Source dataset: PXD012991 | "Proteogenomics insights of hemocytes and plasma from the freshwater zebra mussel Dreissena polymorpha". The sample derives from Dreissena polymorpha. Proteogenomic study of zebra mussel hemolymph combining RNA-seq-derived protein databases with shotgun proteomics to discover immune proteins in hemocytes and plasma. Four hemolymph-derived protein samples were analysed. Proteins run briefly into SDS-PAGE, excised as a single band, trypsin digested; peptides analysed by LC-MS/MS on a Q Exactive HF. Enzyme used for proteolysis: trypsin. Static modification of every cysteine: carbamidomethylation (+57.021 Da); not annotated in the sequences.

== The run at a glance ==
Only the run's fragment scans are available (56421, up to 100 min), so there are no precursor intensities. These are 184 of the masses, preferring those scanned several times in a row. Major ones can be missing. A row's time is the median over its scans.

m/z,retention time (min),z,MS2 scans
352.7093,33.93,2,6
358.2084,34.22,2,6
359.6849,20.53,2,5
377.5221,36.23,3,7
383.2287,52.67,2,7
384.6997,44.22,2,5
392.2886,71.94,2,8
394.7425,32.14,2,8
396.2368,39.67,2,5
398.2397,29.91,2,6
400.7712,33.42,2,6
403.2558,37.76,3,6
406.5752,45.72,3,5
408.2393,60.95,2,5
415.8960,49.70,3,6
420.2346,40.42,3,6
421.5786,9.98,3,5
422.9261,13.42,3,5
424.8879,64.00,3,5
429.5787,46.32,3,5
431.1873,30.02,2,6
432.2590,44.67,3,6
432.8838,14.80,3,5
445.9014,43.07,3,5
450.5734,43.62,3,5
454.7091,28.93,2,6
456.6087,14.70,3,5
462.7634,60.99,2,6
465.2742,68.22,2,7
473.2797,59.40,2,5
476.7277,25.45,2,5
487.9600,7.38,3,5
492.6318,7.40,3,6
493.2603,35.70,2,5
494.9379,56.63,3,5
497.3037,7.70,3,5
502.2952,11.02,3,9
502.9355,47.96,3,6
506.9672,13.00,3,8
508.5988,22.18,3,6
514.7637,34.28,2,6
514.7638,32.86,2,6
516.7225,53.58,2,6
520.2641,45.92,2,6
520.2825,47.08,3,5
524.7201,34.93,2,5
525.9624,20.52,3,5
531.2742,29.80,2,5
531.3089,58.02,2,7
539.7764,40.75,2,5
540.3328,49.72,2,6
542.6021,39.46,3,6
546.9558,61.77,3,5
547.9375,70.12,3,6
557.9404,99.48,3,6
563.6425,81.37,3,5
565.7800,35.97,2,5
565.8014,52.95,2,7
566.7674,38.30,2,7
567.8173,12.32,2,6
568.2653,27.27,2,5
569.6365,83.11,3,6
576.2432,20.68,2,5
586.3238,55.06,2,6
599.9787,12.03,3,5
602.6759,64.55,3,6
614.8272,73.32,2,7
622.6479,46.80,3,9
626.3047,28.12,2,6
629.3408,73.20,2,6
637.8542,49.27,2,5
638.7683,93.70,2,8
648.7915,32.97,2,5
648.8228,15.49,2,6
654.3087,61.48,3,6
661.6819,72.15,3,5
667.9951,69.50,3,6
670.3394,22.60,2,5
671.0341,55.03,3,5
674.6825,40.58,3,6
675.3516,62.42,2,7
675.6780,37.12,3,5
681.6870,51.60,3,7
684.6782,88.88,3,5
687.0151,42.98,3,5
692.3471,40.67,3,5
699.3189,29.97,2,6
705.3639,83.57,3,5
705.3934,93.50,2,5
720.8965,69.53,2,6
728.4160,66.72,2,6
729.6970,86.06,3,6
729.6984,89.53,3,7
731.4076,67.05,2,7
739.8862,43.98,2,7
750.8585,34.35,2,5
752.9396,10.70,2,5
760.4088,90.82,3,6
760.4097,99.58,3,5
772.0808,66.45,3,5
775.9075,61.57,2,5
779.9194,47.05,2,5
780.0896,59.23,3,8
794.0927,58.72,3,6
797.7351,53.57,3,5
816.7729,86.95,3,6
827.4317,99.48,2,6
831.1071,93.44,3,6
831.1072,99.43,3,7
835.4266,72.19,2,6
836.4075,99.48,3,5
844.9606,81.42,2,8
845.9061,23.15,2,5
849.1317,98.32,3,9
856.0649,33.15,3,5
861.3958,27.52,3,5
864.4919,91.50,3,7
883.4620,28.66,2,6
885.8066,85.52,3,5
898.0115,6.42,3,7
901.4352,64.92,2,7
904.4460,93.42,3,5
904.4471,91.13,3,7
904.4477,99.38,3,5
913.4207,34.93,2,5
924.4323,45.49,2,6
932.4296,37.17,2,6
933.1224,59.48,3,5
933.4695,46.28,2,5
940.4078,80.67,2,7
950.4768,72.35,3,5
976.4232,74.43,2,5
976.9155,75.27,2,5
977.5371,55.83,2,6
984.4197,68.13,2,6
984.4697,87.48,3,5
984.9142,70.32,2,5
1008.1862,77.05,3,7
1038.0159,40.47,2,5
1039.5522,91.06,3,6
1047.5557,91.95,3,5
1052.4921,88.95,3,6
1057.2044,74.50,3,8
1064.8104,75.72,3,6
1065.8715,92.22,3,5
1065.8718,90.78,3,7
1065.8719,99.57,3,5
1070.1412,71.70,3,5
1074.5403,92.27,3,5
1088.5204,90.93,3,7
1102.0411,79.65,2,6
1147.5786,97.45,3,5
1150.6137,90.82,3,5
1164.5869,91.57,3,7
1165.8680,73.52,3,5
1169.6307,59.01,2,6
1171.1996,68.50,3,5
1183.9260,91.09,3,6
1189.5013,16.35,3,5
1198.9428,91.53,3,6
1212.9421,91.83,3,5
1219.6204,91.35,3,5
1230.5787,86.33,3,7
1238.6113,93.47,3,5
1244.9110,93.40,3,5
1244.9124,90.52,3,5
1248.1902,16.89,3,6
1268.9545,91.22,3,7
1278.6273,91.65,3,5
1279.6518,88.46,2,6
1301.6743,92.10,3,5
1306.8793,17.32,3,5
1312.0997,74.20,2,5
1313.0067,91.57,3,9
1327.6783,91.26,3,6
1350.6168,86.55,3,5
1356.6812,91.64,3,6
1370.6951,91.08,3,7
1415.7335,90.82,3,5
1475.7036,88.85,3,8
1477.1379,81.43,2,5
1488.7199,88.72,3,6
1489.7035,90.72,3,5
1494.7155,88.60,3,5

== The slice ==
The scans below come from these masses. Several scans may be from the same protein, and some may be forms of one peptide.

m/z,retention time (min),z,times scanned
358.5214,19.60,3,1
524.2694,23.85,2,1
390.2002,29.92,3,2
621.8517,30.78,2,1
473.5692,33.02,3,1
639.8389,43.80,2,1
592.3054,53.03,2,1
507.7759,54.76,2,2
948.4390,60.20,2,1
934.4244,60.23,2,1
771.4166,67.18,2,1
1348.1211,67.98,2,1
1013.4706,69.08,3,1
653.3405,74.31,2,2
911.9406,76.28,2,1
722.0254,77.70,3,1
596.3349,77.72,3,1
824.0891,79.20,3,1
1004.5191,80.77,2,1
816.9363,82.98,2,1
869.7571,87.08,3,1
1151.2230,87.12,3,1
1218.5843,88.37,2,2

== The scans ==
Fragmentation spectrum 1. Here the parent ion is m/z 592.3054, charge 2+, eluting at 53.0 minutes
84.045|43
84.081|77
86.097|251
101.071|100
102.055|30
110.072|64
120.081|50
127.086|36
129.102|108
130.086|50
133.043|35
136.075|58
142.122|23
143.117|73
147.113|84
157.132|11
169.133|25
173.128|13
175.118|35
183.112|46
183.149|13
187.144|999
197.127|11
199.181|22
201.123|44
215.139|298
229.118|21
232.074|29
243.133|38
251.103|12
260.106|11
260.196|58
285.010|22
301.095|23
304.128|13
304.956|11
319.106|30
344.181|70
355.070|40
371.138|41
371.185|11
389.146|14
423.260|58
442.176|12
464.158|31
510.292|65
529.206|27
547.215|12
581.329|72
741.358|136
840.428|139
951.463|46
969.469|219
Sequence: TLEVCASYLK
Probability correct: 99%
From: Alpha-2-macroglobulin (DPMN_107739, A0A9D4K7I7)
Peak labels: 187.144 is a2, 215.139 is b2, 86.097 is L/I immonium, 969.469 is y8, 840.428 is y7, 741.358 is y6, 129.102 is y1-H2O, 147.113 is y1, 84.081 is K-NH3 immonium, 581.329 is y5, 344.181 is b3, 510.292 is y4, 136.075 is Y immonium, 260.196 is y2, 423.260 is y3, 130.086 is y1-NH3, 951.463 is y8-H2O, 201.123 is int(EV-CO), 84.045 is E-H2O immonium, 371.138 is int(EVC-H2O), 243.133 is int(LE), 133.043 is C(cam) immonium, 319.106 is int(CAS), 102.055 is E immonium, 232.074 is int(CA), 301.095 is int(CAS-H2O), 229.118 is int(EV), 389.146 is int(EVC), 251.103 is int(SY), 260.106 is int(VC), 371.185 is y6^2+, 197.127 is b2-H2O

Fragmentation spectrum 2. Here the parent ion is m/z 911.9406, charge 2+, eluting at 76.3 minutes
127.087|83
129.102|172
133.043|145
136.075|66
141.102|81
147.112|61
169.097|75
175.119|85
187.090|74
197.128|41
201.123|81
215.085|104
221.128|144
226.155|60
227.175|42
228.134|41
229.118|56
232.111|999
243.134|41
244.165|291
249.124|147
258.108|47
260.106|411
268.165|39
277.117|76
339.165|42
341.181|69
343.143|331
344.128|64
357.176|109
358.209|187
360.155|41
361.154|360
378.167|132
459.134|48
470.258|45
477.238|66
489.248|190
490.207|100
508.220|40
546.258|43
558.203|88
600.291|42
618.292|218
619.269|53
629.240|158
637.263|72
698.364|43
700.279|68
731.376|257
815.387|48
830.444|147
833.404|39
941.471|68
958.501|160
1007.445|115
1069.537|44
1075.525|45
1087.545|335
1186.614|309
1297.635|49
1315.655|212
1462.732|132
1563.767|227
Sequence: CVTFEVEQVIEMNPK
Probability correct: 99%
From: Alpha-2-macroglobulin (DPMN_107739, A0A9D4K7I7)
Peak labels: 232.111 is a2, 260.106 is b2, 361.154 is b3, 1087.545 is y9, 343.143 is b3-H2O, 1186.614 is y10, 244.165 is y2, 731.376 is y6, 1563.767 is y13, 618.292 is y5, 1315.655 is y11, 489.248 is y4, 358.209 is y3, 129.102 is y1-H2O, 958.501 is y8, 249.124 is int(TF), 830.444 is y7, 133.043 is a1, 221.128 is int(TF-CO), 1462.732 is y12, 378.167 is int(TFE), 357.176 is int(VEQ), 490.207 is b4-H2O, 201.123 is int(VT), 277.117 is int(FE), 637.263 is b5, 341.181 is y3-NH3, 941.471 is y8-NH3, 477.238 is int(VTFE), 147.112 is y1, 226.155 is y2-H2O, 229.118 is int(EV), 1297.635 is y11-H2O, 258.108 is int(EQ), 470.258 is int(EQVI), 1069.537 is y9-H2O, 339.165 is int(VEQ-H2O), 360.155 is int(TFE-H2O), 228.134 is int(QV), 243.134 is int(IE), 508.220 is b4

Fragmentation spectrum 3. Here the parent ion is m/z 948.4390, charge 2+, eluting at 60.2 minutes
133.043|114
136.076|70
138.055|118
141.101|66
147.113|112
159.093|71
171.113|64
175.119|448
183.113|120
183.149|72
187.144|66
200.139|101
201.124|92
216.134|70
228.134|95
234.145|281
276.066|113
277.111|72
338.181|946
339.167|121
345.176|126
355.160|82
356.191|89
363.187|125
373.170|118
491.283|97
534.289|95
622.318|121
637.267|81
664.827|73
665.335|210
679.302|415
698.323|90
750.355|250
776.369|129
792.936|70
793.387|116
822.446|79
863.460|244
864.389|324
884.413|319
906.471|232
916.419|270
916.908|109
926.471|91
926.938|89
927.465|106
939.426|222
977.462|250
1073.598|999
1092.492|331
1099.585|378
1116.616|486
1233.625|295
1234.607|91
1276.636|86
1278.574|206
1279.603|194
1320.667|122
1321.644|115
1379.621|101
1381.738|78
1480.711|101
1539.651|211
Sequence: LGSDCSCPILQMK(carb)ESK
Probability correct: 90%
From: Alpha-2-macroglobulin (DPMN_107739, A0A9D4K7I7)
Peak labels: 1116.616 is y9, 1099.585 is y9-NH3, 234.145 is y2, 906.471 is y7, 939.426 is p-H2O^2+, 665.335 is y5, 345.176 is y3-H2O, 363.187 is y3, 373.170 is b4, 793.387 is y6, 133.043 is C(cam) immonium, 147.113 is y1, 534.289 is y4, 1276.636 is y10, 355.160 is b4-H2O, 216.134 is y2-H2O, 171.113 is b2

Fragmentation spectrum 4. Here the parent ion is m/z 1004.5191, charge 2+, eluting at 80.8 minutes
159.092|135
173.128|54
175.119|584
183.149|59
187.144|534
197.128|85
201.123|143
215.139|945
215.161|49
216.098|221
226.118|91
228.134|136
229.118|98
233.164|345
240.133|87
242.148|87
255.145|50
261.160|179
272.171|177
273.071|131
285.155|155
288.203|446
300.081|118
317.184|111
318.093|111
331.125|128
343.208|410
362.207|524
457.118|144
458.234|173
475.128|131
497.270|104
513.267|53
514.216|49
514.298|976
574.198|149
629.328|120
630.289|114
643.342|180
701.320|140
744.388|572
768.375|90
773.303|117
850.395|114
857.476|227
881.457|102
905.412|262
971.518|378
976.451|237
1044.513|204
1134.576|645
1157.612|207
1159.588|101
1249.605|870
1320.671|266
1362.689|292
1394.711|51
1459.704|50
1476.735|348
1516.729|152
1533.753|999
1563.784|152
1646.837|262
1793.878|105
Sequence: TLFIGNLDYNITEPELR
Probability correct: 99%
From: RNA-binding protein 15 (DPMN_004839, A0A9D4MTE4)
Peak labels: 1533.753 is y13, 514.298 is y4, 215.139 is b2, 1249.605 is y10, 1134.576 is y9, 175.119 is y1, 744.388 is y6, 187.144 is a2, 362.207 is b3, 288.203 is y2, 971.518 is y8, 1476.735 is y12, 233.164 is int(LF-CO), 1362.689 is y11, 1646.837 is y14, 857.476 is y7, 643.342 is y5, 261.160 is int(LF), 285.155 is int(IGN), 1516.729 is y13-NH3, 201.123 is int(LD-CO), 228.134 is int(NL), 629.328 is b6-NH3, 497.270 is y4-NH3, 229.118 is int(LD), 197.128 is b2-H2O, 1459.704 is y12-NH3

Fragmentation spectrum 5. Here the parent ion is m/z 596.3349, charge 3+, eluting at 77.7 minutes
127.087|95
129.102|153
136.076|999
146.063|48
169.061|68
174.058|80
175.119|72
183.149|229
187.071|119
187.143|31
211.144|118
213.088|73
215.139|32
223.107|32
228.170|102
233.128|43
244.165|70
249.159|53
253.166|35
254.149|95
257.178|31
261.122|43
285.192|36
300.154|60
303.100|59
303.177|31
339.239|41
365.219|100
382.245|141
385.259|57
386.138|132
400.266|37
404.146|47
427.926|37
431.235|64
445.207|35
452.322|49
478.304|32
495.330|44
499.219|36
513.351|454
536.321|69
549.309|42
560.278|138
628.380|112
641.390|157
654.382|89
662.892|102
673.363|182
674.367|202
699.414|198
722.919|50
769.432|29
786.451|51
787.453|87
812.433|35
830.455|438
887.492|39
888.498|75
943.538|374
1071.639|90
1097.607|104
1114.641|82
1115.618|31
Sequence: EGIYPIK(carb)IMADLRPK
Probability correct: 75%
From: Alpha-2-macroglobulin (DPMN_107739, A0A9D4K7I7), if the peptide is right
Peak labels: 136.076 is Y immonium, 513.351 is y4, 830.455 is y7, 943.538 is y8, 183.149 is int(PI-CO), 699.414 is y6, 129.102 is y1-H2O, 382.245 is int(PIK(carb)), 187.071 is b2, 211.144 is int(PI), 628.380 is y5, 1097.607 is y9-NH3, 662.892 is y11^2+, 654.382 is y11-NH3^2+, 1114.641 is y9, 244.165 is y2, 169.061 is b2-H2O, 300.154 is b3, 495.330 is int(PIK(carb)I), 233.128 is int(YP-CO), 261.122 is int(YP), 549.309 is y9-NH3^2+, 400.266 is y3, 285.192 is int(IK(carb)), 445.207 is b4-H2O, 257.178 is y4^2+

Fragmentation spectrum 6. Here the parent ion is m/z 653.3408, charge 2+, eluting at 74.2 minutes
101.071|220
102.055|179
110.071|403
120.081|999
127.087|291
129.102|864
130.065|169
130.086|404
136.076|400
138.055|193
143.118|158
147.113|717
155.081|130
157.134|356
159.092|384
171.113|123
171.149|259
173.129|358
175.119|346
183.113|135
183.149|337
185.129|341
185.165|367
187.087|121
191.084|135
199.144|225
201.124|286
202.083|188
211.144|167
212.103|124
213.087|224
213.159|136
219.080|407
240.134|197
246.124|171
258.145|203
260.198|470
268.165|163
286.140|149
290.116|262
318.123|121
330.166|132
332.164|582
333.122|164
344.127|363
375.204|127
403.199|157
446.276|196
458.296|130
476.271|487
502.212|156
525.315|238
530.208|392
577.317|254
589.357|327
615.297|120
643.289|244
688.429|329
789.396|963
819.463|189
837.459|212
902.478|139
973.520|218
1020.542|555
Sequence: DGISNMVISEIK
Probability correct: 99%
From: Alpha-2-macroglobulin (DPMN_107739, A0A9D4K7I7)
Peak labels: 129.102 is y1-H2O, 147.113 is y1, 1020.542 is y9, 476.271 is y4, 260.198 is y2, 130.086 is y1-NH3, 688.429 is y6, 589.357 is y5, 258.145 is a3, 819.463 is y7, 102.055 is E immonium, 333.122 is int(SNM), 286.140 is b3, 330.166 is int(ISE)

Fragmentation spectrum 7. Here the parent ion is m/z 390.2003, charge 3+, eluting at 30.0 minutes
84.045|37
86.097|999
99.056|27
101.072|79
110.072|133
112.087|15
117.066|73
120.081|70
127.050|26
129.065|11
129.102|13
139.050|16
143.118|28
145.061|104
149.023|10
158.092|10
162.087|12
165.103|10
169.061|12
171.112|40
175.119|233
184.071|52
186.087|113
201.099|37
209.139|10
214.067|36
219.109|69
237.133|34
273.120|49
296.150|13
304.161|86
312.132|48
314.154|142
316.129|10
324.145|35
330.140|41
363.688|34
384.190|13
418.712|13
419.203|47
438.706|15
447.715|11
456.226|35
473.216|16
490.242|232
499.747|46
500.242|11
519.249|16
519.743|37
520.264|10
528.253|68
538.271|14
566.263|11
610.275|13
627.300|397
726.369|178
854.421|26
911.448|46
Sequence: IGSGQVHWER
Probability correct: 99%
From: Alpha-2-macroglobulin (DPMN_107739, A0A9D4K7I7)
Peak labels: 86.097 is L/I immonium, 627.300 is y4, 175.119 is y1, 490.242 is y3, 726.369 is y5, 314.154 is y4^2+, 110.072 is H immonium, 186.087 is int(GQ), 145.061 is int(GS), 304.161 is y2, 101.072 is Q immonium, 117.066 is int(GS-CO), 528.253 is y9^2+, 273.120 is int(SGQ), 419.203 is y6-NH3^2+, 911.448 is y7, 499.747 is y8^2+, 330.140 is int(GSGQ), 171.112 is b2, 84.045 is E-H2O immonium, 519.743 is y9-NH3^2+, 324.145 is int(HW), 456.226 is y7^2+, 363.688 is y5^2+, 237.133 is int(VH), 143.118 is a2, 854.421 is y6, 127.050 is int(GS-H2O), 519.249 is y9-H2O^2+, 473.216 is y3-NH3, 112.087 is R-NH3 immonium, 296.150 is int(HW-CO), 610.275 is y4-NH3, 418.712 is y6-H2O^2+, 447.715 is y7-NH3^2+, 158.092 is y1-NH3, 209.139 is int(VH-CO), 316.129 is int(WE)

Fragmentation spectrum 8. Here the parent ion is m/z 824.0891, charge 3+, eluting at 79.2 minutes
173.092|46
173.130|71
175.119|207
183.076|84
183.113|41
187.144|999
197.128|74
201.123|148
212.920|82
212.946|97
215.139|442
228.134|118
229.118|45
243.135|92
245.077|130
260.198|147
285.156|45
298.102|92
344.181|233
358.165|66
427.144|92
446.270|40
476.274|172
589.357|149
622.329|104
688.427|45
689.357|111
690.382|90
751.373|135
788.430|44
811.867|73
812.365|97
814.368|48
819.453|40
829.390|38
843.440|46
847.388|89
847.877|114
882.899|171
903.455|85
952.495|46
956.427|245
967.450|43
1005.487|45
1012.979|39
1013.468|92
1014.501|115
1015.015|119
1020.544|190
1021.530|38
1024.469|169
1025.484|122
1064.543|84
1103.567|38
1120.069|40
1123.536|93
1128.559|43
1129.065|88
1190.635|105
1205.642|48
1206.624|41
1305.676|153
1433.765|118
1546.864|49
Against scan 6, the neutral mass is about 1164.58 Da heavier. Shared peaks include scan 6's y2, y4, y5, y6, y7 and y9.
Sequence: TLEVCASYLKDGISNMVISEIK
Probability correct: 99%
From: Alpha-2-macroglobulin (DPMN_107739, A0A9D4K7I7)
Peak labels: 187.144 is a2, 215.139 is b2, 344.181 is b3, 1020.544 is y9, 476.274 is y4, 1305.676 is y12, 589.357 is y5, 201.123 is int(IS), 260.198 is y2, 1433.765 is y13, 1014.501 is y18^2+, 1190.635 is y11, 243.135 is int(LE), 1129.065 is y20^2+ M+1, 197.128 is b2-H2O, 173.130 is int(IS-CO), 1546.864 is y14, 229.118 is int(EV), 688.427 is y6, 1128.559 is y20^2+, 183.113 is int(IS-H2O), 819.453 is y7, 1120.069 is y20-NH3^2+

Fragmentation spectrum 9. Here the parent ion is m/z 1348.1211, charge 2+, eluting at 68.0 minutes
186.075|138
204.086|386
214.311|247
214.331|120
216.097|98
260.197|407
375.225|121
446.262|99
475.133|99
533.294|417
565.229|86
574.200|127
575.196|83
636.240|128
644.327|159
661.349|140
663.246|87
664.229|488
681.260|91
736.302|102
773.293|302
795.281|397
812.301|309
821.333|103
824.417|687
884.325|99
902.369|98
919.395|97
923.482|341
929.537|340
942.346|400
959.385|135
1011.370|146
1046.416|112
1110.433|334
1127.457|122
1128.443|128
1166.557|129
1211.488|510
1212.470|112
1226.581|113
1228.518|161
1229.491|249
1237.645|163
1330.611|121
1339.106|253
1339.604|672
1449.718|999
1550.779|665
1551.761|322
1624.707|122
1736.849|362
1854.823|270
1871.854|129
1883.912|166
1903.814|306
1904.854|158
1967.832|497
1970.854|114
Sequence: QDGGGEHMFSVTPDNSLVYQSADLK
Probability correct: 99%
From: Alpha-2-macroglobulin (DPMN_107739, A0A9D4K7I7)
Peak labels: 1449.718 is y13, 824.417 is y7, 1339.604 is p-NH3^2+, 1550.779 is y14, 664.229 is b7-NH3, 533.294 is y5, 260.197 is y2, 942.346 is b9-NH3, 795.281 is b8-NH3, 1736.849 is y16, 923.482 is y8, 812.301 is b8, 1854.823 is b18-NH3, 1339.106 is p-H2O^2+, 1229.491 is b12-NH3, 1883.912 is y17, 1237.645 is y11, 1228.518 is b12-H2O, 644.327 is y6-NH3, 661.349 is y6, 959.385 is b9, 1871.854 is b18, 1128.443 is b11-NH3, 1127.457 is b11-H2O, 375.225 is y3, 1226.581 is y23^2+, 1046.416 is b10, 821.333 is b16-H2O^2+, 446.262 is y4, 216.097 is a2, 681.260 is b7, 663.246 is b7-H2O

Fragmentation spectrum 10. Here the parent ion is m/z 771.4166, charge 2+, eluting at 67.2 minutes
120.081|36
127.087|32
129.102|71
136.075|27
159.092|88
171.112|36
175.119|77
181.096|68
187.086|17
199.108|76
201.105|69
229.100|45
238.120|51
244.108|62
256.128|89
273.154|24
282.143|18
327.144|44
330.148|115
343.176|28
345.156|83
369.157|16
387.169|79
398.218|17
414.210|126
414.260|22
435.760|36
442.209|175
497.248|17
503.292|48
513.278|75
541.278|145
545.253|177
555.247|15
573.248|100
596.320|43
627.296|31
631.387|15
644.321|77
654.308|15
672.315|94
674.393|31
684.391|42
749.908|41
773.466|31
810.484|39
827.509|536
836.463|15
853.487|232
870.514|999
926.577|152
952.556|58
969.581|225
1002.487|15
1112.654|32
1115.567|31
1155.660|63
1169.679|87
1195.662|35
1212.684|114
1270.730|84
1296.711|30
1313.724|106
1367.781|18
Sequence: MPTGWVPVK(carb)QSLR
Probability correct: 90%
From: Alpha-2-macroglobulin (DPMN_107739, A0A9D4K7I7)
Peak labels: 870.514 is y7, 853.487 is y7-NH3, 969.581 is y8, 545.253 is a5, 442.209 is int(PTGW), 541.278 is int(PTGWV), 330.148 is b3, 1212.684 is y10, 1313.724 is y11, 573.248 is b5, 672.315 is b6, 256.128 is int(PTG), 159.092 is W immonium, 345.156 is int(TGW), 387.169 is b4, 175.119 is y1, 644.321 is a6, 199.108 is int(PT), 201.105 is a2, 181.096 is int(PT-H2O), 1155.660 is y9, 244.108 is int(GW), 952.556 is y8-NH3, 238.120 is int(PTG-H2O), 503.292 is y4, 229.100 is b2, 327.144 is int(TGW-H2O), 435.760 is y7^2+, 171.112 is int(PT-CO), 1195.662 is y10-NH3, 773.466 is y6, 674.393 is y5, 1296.711 is y11-NH3, 343.176 is int(GWV), 369.157 is b4-H2O, 654.308 is b6-H2O

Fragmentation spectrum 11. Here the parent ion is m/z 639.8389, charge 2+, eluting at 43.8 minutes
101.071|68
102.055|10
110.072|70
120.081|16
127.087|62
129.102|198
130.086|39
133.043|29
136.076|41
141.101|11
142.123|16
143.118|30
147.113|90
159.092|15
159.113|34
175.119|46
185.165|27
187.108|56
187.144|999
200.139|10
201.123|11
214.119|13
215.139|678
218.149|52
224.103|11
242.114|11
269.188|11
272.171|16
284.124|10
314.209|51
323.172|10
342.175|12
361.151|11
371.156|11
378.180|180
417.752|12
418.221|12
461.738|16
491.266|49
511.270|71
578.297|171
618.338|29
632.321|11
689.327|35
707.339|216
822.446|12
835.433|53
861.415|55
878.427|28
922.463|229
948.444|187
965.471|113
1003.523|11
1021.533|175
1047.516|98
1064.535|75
Sequence: unidentified

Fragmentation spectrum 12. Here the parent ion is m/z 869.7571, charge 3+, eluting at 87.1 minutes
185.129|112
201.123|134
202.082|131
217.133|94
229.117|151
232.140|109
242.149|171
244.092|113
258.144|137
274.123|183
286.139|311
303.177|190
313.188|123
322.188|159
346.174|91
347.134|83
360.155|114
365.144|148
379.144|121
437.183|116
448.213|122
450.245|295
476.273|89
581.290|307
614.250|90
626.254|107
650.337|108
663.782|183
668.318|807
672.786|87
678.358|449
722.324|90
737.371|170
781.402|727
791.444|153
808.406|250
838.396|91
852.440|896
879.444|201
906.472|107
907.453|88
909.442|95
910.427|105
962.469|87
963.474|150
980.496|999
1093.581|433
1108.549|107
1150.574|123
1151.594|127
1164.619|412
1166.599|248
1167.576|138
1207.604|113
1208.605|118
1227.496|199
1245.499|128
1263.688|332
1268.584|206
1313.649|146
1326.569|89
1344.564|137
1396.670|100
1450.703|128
Sequence: NSYGGFSSTQDTVVALQALSMFGAR
Probability correct: 99%
From: Alpha-2-macroglobulin (DPMN_107739, A0A9D4K7I7)
Peak labels: 980.496 is y9, 852.440 is y8, 668.318 is y6, 781.402 is y7, 1093.581 is y10, 1164.619 is y11, 1263.688 is y12, 581.290 is y5, 450.245 is y4, 1227.496 is b12-H2O, 303.177 is y3, 242.149 is int(LQ), 963.474 is y9-NH3, 365.144 is b3, 1344.564 is b13, 201.123 is int(TV), 202.082 is b2, 1245.499 is b12, 313.188 is int(ALQ), 244.092 is int(QD), 185.129 is int(AL), 626.254 is b6, 1326.569 is b13-H2O, 347.134 is b3-H2O
Likely interfering peptide: LCYVALDFEQEMQTAASSSSLEK/3 at m/z 869.74, with 274.123 is b2, 437.183 is b3, 476.273 is y4, 650.337 is y6, 737.371 is y7, 808.406 is y8, 879.444 is y9, 1108.549 is y11

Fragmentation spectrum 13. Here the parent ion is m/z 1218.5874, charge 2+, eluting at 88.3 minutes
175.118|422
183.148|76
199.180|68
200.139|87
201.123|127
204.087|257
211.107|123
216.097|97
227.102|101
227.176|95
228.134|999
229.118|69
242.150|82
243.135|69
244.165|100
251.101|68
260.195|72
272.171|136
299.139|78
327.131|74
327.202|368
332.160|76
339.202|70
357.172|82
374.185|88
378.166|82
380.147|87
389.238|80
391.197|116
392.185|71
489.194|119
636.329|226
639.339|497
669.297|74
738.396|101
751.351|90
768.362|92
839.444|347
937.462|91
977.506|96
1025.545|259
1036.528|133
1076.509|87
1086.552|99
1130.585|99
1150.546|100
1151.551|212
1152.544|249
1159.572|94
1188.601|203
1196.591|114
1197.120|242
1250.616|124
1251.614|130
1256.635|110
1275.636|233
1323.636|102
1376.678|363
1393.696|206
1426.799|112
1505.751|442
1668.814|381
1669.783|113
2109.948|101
Sequence: VQVYDYYETSYSVTVSYEIK
Probability correct: 90%
From: Alpha-2-macroglobulin (DPMN_107739, A0A9D4K7I7)
Peak labels: 228.134 is b2, 639.339 is y5, 1505.751 is y13, 1668.814 is y14, 327.202 is b3, 1376.678 is y12, 839.444 is y7, 1025.545 is y9, 1275.636 is y11, 1188.601 is y10, 201.123 is int(VT), 211.107 is b2-NH3, 391.197 is int(QVY), 2109.948 is y17, 738.396 is y6, 768.362 is b6, 200.139 is a2, 380.147 is int(SYE), 378.166 is int(VYD), 389.238 is y3, 299.139 is int(YY-CO), 327.131 is int(YY), 260.195 is y2, 243.135 is int(EI), 251.101 is int(SY)

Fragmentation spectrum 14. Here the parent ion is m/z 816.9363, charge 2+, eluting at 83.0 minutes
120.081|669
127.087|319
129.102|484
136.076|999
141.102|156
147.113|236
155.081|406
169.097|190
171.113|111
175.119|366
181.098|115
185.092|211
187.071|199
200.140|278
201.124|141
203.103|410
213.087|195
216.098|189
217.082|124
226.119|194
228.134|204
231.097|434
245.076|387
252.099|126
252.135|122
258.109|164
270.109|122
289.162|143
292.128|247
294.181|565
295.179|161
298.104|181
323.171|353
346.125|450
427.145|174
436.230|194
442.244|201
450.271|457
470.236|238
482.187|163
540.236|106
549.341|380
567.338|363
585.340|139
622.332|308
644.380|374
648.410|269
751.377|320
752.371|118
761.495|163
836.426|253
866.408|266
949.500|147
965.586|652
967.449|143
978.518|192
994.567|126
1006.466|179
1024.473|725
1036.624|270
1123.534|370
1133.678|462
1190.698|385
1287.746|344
Sequence: TEDPGPAFGLVVGVFK
Probability correct: 99%
From: Alpha-2-macroglobulin (DPMN_107739, A0A9D4K7I7)
Peak labels: 120.081 is F immonium, 965.586 is y9, 294.181 is y2, 129.102 is y1-H2O, 1133.678 is y11, 450.271 is y4, 346.125 is b3, 231.097 is b2, 203.103 is a2, 155.081 is int(PG), 245.076 is int(ED), 1190.698 is y12, 549.341 is y5, 644.380 is y13^2+, 567.338 is y11^2+, 323.171 is int(PGPA), 1287.746 is y13, 127.087 is int(PG-CO), 1036.624 is y10, 648.410 is y6, 147.113 is y1, 213.087 is b2-H2O, 226.119 is int(GPA), 169.097 is int(PA), 482.187 is b5-H2O, 761.495 is y7, 141.102 is int(PA-CO), 967.449 is b10-H2O, 585.340 is int(PAFGLV), 217.082 is int(ED-CO), 252.135 is int(PGP), 270.109 is int(DPG), 171.113 is int(GL)
Likely interfering peptide: EADELFAAGEYQVGTDESVFNR/3 at m/z 816.37, with 175.119 is y1, 289.162 is y2, 436.230 is y3, 622.332 is y5, 751.377 is y6, 866.408 is y7, 1024.473 is y9, 1123.534 is y10

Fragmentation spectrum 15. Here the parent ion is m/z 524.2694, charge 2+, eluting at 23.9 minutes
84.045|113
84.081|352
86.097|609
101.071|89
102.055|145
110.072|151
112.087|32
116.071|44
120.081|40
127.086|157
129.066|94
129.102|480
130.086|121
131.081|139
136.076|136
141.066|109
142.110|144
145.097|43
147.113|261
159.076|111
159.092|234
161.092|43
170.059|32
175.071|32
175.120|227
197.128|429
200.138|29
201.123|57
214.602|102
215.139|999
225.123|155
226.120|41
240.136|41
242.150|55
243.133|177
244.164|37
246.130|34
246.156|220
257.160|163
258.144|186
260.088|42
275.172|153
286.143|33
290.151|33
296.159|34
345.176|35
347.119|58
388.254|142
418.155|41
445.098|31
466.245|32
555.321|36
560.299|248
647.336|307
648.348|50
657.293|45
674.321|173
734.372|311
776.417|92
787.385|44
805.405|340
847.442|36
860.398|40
Sequence: ELASSGDIQK
Probability correct: 99%
From: Alpha-2-macroglobulin (DPMN_107739, A0A9D4K7I7)
Peak labels: 215.139 is a2, 86.097 is L/I immonium, 129.102 is y1-H2O, 84.081 is K-NH3 immonium, 805.405 is y8, 734.372 is y7, 647.336 is y6, 147.113 is y1, 560.299 is y5, 258.144 is y2-NH3, 243.133 is b2, 257.160 is y2-H2O, 225.123 is b2-H2O, 275.172 is y2, 102.055 is a1, 388.254 is y3, 131.081 is int(AS-CO), 130.086 is y1-NH3, 84.045 is E-H2O immonium, 159.076 is int(AS), 141.066 is int(AS-H2O), 101.071 is Q immonium, 347.119 is int(SSGD), 242.150 is int(IQ), 787.385 is y8-H2O, 260.088 is int(SGD), 296.159 is b3-H2O, 175.071 is int(SS)

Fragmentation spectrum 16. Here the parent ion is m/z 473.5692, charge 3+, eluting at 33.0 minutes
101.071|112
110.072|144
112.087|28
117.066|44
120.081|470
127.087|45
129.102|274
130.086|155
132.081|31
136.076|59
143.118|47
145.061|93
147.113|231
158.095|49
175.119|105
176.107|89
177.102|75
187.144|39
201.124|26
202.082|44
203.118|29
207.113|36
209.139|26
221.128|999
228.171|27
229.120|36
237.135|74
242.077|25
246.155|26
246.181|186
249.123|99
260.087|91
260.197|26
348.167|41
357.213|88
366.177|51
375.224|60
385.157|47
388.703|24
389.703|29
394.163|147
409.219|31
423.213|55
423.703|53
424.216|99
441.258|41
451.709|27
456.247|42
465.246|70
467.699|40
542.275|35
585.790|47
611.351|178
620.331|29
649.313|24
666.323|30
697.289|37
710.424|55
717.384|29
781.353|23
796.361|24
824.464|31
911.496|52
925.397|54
Sequence: TFSGDSNVHVEVK
Probability correct: 99%
From: Alpha-2-macroglobulin (DPMN_107739, A0A9D4K7I7)
Peak labels: 221.128 is a2, 120.081 is F immonium, 129.102 is y1-H2O, 147.113 is y1, 246.181 is y2, 611.351 is y5, 130.086 is y1-NH3, 110.072 is H immonium, 249.123 is b2, 145.061 is int(SG), 260.087 is int(SGD), 357.213 is y3-H2O, 237.135 is int(VH), 465.246 is int(VHVE), 375.224 is y3, 710.424 is y6, 911.496 is y8, 366.177 is int(HVE), 585.790 is y11^2+, 202.082 is int(SN), 117.066 is int(SG-CO), 456.247 is y8^2+, 348.167 is int(HVE-H2O), 229.120 is int(VE), 542.275 is y10^2+, 824.464 is y7, 228.171 is y2-H2O, 209.139 is int(VH-CO), 201.124 is int(VE-CO), 242.077 is int(SGD-H2O)

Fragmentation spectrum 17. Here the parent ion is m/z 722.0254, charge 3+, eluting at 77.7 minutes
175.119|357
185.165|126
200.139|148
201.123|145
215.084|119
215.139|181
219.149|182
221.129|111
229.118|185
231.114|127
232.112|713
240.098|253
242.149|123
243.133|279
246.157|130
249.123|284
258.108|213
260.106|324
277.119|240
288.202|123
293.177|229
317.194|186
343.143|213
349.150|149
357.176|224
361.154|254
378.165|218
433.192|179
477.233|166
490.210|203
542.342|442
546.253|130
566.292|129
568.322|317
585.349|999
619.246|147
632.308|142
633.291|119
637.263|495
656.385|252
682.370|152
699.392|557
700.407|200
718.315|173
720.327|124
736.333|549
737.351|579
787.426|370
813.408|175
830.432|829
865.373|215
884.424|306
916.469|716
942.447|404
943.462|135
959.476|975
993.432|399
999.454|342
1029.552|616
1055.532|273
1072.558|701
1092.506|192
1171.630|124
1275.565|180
Relative to scan 2, this peptide measures about 341.19 Da heavier. The peaks in common include scan 2's b2, b3 and b5. Moved by the same mass: that scan's y2 to 585.349 (y5 here), y3 to 699.392 (y6 here), y4 to 830.432 (y7 here), y5 to 959.476 (y8 here), y6 to 1072.558 (y9 here).
Sequence: CVTFEVEQVIEMNPK(carb)AAR
Probability correct: 90%
From: Alpha-2-macroglobulin (DPMN_107739, A0A9D4K7I7)
Peak labels: 585.349 is y5, 959.476 is y8, 830.432 is y7, 232.112 is a2, 1072.558 is y9, 699.392 is y6, 736.333 is b6, 637.263 is b5, 942.447 is y8-NH3, 993.432 is b8, 175.119 is y1, 260.106 is b2, 568.322 is y5-NH3, 249.123 is int(TF), 243.133 is int(IE), 1055.532 is y9-NH3, 361.154 is b3, 240.098 is int(EQ-H2O), 277.119 is int(FE), 293.177 is y5^2+, 357.176 is int(VEQ), 378.165 is int(TFE), 865.373 is b7, 343.143 is b3-H2O, 258.108 is int(EQ), 490.210 is b4-H2O, 1092.506 is b9, 317.194 is y3, 229.118 is int(EV), 215.139 is int(IE-CO), 813.408 is y7-NH3, 718.315 is b6-H2O, 477.233 is int(VTFE), 682.370 is y6-NH3, 201.123 is int(VT), 246.157 is y2, 231.114 is int(TF-H2O), 1171.630 is y10, 221.129 is int(TF-CO)

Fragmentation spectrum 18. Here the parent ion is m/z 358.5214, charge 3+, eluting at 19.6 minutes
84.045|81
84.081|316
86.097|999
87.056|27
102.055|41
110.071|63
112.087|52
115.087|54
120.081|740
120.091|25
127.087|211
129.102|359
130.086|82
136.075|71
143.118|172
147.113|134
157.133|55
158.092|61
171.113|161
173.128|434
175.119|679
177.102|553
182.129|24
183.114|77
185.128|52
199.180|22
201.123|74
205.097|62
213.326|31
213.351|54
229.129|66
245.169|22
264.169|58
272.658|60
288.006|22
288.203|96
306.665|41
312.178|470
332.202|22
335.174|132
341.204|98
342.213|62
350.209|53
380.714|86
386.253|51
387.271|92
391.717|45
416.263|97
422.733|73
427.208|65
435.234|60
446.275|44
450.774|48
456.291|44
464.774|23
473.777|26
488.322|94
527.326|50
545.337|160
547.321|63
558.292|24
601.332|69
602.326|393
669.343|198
Sequence: GFSLGGKDHR
Probability correct: 99%
From: RNA-binding protein 15 (DPMN_004839, A0A9D4MTE4)
Peak labels: 86.097 is L/I immonium, 120.081 is F immonium, 175.119 is y1, 177.102 is a2, 312.178 is y2, 173.128 is int(SL-CO), 84.081 is K-NH3 immonium, 669.343 is y6, 143.118 is int(LG-CO), 171.113 is int(LG), 335.174 is y6^2+, 183.114 is int(SL-H2O), 201.123 is int(SL), 427.208 is y3, 110.071 is H immonium, 205.097 is b2, 158.092 is y1-NH3, 435.234 is y8^2+, 112.087 is R-NH3 immonium, 391.717 is y7^2+, 306.665 is y5^2+

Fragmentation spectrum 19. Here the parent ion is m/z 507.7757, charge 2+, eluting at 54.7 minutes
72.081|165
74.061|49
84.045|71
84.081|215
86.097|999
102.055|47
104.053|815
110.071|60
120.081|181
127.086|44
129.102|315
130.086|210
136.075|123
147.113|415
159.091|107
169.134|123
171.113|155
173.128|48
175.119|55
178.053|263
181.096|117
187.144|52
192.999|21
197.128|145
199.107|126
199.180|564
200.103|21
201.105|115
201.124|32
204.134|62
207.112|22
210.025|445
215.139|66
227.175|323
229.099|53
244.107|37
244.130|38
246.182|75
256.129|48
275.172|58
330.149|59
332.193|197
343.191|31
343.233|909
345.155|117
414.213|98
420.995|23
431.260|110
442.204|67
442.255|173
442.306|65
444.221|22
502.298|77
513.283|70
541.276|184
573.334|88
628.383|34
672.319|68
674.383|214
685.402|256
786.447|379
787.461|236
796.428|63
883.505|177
Against scan 10, the neutral mass is about 527.28 Da lighter. Shared peaks include that scan's b2, b3 and b6. Shifted by that mass: scan 10's y5 to 147.113 (y1 here), y6 to 246.182 (y2 here), y7 to 343.233 (y3 here), y8 to 442.306 (y4 here), y9 to 628.383 (y5 here).
Sequence: MPTGWVPVK
Probability correct: 99%
From: Alpha-2-macroglobulin (DPMN_107739, A0A9D4K7I7)
Peak labels: 343.233 is y3, 104.053 is M immonium, 147.113 is y1, 786.447 is y7, 129.102 is y1-H2O, 685.402 is y6, 84.081 is K-NH3 immonium, 130.086 is y1-NH3, 541.276 is int(PTGWV), 883.505 is y8, 442.255 is y8^2+, 72.081 is V immonium, 345.155 is int(TGW), 201.105 is a2, 159.091 is W immonium, 246.182 is y2, 672.319 is b6, 442.306 is y4, 330.149 is b3, 229.099 is b2, 74.061 is T immonium, 256.129 is int(PTG), 628.383 is y5, 444.221 is int(TGWV)

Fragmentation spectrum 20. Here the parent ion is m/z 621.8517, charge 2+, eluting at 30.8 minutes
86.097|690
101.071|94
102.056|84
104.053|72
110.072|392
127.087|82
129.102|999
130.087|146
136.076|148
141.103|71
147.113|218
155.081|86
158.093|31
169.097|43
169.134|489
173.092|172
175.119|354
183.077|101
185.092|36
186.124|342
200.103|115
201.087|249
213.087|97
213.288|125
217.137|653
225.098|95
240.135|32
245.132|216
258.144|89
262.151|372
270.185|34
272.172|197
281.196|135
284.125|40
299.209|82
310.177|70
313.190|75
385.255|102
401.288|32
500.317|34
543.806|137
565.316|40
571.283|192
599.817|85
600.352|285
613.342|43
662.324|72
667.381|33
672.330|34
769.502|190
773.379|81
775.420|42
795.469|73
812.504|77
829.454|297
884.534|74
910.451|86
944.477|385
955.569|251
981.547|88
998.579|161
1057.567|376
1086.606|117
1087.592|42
Sequence: no reliable match

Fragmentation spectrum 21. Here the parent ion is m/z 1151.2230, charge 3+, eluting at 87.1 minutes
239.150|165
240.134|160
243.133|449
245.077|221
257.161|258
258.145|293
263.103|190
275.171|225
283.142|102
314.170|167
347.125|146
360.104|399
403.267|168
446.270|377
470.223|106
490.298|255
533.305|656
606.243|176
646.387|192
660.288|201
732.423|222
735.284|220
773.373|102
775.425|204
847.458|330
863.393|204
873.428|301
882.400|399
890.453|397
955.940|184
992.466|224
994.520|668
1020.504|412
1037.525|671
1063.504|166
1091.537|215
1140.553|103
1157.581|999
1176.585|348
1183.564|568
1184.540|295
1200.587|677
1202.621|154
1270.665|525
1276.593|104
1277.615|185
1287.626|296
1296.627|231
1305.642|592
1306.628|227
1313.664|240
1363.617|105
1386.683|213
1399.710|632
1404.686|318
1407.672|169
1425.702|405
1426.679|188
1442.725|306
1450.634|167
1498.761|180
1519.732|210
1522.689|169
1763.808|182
Sequence: ELASSGDIQKFEVDEDFVELYFDELSK(carb)QK
Probability correct: 90%
From: Alpha-2-macroglobulin (DPMN_107739, A0A9D4K7I7)
Peak labels: 1200.587 is y9, 1037.525 is y8, 533.305 is y4, 1305.642 is b12, 1183.564 is y9-NH3, 243.133 is b2, 1020.504 is y8-NH3, 1425.702 is y11-NH3, 360.104 is int(DED), 882.400 is b16^2+, 890.453 is y7, 446.270 is y3, 1176.585 is b11, 1404.686 is b13, 1442.725 is y11, 873.428 is y7-NH3, 1287.626 is b12-H2O, 258.145 is y2-NH3, 257.161 is y2-H2O, 1313.664 is y10, 1296.627 is y10-NH3, 275.171 is y2, 245.077 is int(DE), 1386.683 is b13-H2O, 1519.732 is b14, 775.425 is y6, 660.288 is b7, 646.387 is y5, 263.103 is int(DF), 955.940 is b17^2+, 1763.808 is b16, 314.170 is b3, 470.223 is b5-H2O, 773.373 is b8

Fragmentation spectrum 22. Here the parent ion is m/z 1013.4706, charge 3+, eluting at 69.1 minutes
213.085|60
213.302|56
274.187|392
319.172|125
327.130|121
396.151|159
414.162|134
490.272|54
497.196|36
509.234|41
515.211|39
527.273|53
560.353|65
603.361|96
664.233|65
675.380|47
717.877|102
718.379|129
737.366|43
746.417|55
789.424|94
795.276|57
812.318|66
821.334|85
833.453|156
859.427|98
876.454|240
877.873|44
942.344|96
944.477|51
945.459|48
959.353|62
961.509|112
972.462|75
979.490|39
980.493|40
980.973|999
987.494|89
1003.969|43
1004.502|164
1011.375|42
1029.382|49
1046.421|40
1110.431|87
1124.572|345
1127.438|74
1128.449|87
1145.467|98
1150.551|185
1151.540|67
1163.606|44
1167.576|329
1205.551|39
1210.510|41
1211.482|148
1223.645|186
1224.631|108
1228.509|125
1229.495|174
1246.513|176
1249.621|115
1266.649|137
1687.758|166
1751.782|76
Sequence: QDGGGEHMFSVTPDNSLVYQSADLK(carb)GSR
Probability correct: 40%
From: Alpha-2-macroglobulin (DPMN_107739, A0A9D4K7I7), if the peptide is right
Peak labels: 1167.576 is y10, 876.454 is y8, 1150.551 is y10-NH3, 1246.513 is b12, 1229.495 is b12-NH3, 1004.502 is y9, 1266.649 is y11, 414.162 is int(PDNS), 718.379 is y6, 319.172 is y3, 1228.509 is b12-H2O, 327.130 is int(PDN), 1249.621 is y11-NH3, 1145.467 is b11, 859.427 is y8-NH3, 603.361 is y5, 942.344 is b9-NH3, 789.424 is y7, 987.494 is y9-NH3, 1128.449 is b11-NH3, 821.334 is b16-H2O^2+, 1127.438 is b11-H2O, 664.233 is b7-NH3, 959.353 is b9, 213.085 is int(PD), 795.276 is b8-NH3, 490.272 is y4, 1029.382 is b10-NH3, 877.873 is b17-H2O^2+, 1046.421 is b10

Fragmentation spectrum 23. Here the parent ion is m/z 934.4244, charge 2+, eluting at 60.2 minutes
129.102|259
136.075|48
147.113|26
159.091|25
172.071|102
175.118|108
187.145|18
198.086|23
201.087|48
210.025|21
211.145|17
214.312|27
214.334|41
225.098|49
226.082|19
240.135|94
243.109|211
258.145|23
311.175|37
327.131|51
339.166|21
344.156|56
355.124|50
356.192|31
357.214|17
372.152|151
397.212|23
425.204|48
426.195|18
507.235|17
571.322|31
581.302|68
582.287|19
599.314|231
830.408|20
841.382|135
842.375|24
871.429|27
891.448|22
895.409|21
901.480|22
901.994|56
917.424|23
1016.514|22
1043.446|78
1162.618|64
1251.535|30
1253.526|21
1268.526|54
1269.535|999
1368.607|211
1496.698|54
Sequence: GNAEKVPESDMWWYR
Probability correct: 99%
From: Alpha-2-macroglobulin (DPMN_107739, A0A9D4K7I7)
Peak labels: 1269.535 is y9, 599.314 is b6, 1368.607 is y10, 243.109 is b3, 372.152 is b4, 841.382 is y5, 175.118 is y1, 172.071 is b2, 240.135 is int(EK-H2O), 1043.446 is y7, 581.302 is b6-H2O, 344.156 is a4, 1496.698 is y11, 355.124 is b4-NH3, 225.098 is b3-H2O, 201.087 is int(AE), 136.075 is Y immonium, 571.322 is a6, 1251.535 is y9-H2O, 159.091 is W immonium, 258.145 is int(EK), 895.409 is b9-NH3, 226.082 is b3-NH3, 582.287 is b6-NH3, 507.235 is y3-NH3, 357.214 is int(EKV)

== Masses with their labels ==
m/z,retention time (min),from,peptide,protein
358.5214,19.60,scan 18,GFSLGGKDHR,RNA-binding protein 15 (A0A9D4MTE4)
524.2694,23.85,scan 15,ELASSGDIQK,Alpha-2-macroglobulin (A0A9D4K7I7)
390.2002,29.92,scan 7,IGSGQVHWER,Alpha-2-macroglobulin (A0A9D4K7I7)
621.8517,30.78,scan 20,unknown,-
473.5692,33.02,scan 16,TFSGDSNVHVEVK,Alpha-2-macroglobulin (A0A9D4K7I7)
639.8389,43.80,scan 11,unknown,-
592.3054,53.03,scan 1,TLEVCASYLK,Alpha-2-macroglobulin (A0A9D4K7I7)
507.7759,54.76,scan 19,MPTGWVPVK,Alpha-2-macroglobulin (A0A9D4K7I7)
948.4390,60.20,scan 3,LGSDCSCPILQMK(carb)ESK,Alpha-2-macroglobulin (A0A9D4K7I7)
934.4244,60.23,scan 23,GNAEKVPESDMWWYR,Alpha-2-macroglobulin (A0A9D4K7I7)
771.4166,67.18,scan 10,MPTGWVPVK(carb)QSLR,Alpha-2-macroglobulin (A0A9D4K7I7)
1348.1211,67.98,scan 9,QDGGGEHMFSVTPDNSLVYQSADLK,Alpha-2-macroglobulin (A0A9D4K7I7)
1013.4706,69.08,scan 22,QDGGGEHMFSVTPDNSLVYQSADLK(carb)GSR (only a guess),"Alpha-2-macroglobulin (A0A9D4K7I7), if the peptide is right"
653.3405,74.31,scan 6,DGISNMVISEIK,Alpha-2-macroglobulin (A0A9D4K7I7)
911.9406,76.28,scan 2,CVTFEVEQVIEMNPK,Alpha-2-macroglobulin (A0A9D4K7I7)
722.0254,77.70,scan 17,CVTFEVEQVIEMNPK(carb)AAR,Alpha-2-macroglobulin (A0A9D4K7I7)
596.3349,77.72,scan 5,EGIYPIK(carb)IMADLRPK (uncertain),"Alpha-2-macroglobulin (A0A9D4K7I7), if the peptide is right"
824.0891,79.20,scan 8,TLEVCASYLKDGISNMVISEIK,Alpha-2-macroglobulin (A0A9D4K7I7)
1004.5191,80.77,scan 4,TLFIGNLDYNITEPELR,RNA-binding protein 15 (A0A9D4MTE4)
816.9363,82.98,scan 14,TEDPGPAFGLVVGVFK,Alpha-2-macroglobulin (A0A9D4K7I7)
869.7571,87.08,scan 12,NSYGGFSSTQDTVVALQALSMFGAR,Alpha-2-macroglobulin (A0A9D4K7I7)
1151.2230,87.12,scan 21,ELASSGDIQKFEVDEDFVELYFDELSK(carb)QK,Alpha-2-macroglobulin (A0A9D4K7I7)
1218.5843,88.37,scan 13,VQVYDYYETSYSVTVSYEIK,Alpha-2-macroglobulin (A0A9D4K7I7)

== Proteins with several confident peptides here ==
- Scans 1, 2, 3, 6, 7, 8, 9, 10, 12, 13, 14, 15, 16, 17, 19, 21 and 23: 17 peptides of Alpha-2-macroglobulin (DPMN_107739, A0A9D4K7I7). These scans cover residues 1320-1344, 1382-1444, 1472-1487, 1499-1562, 1564-1601 and 1699-1714 of its 1786 residues. Scans 5 and 22 may belong here too.
- Scans 4 and 18: 2 peptides of RNA-binding protein 15 (DPMN_004839, A0A9D4MTE4). These scans cover residues 267-283 and 404-413 of its 721 residues.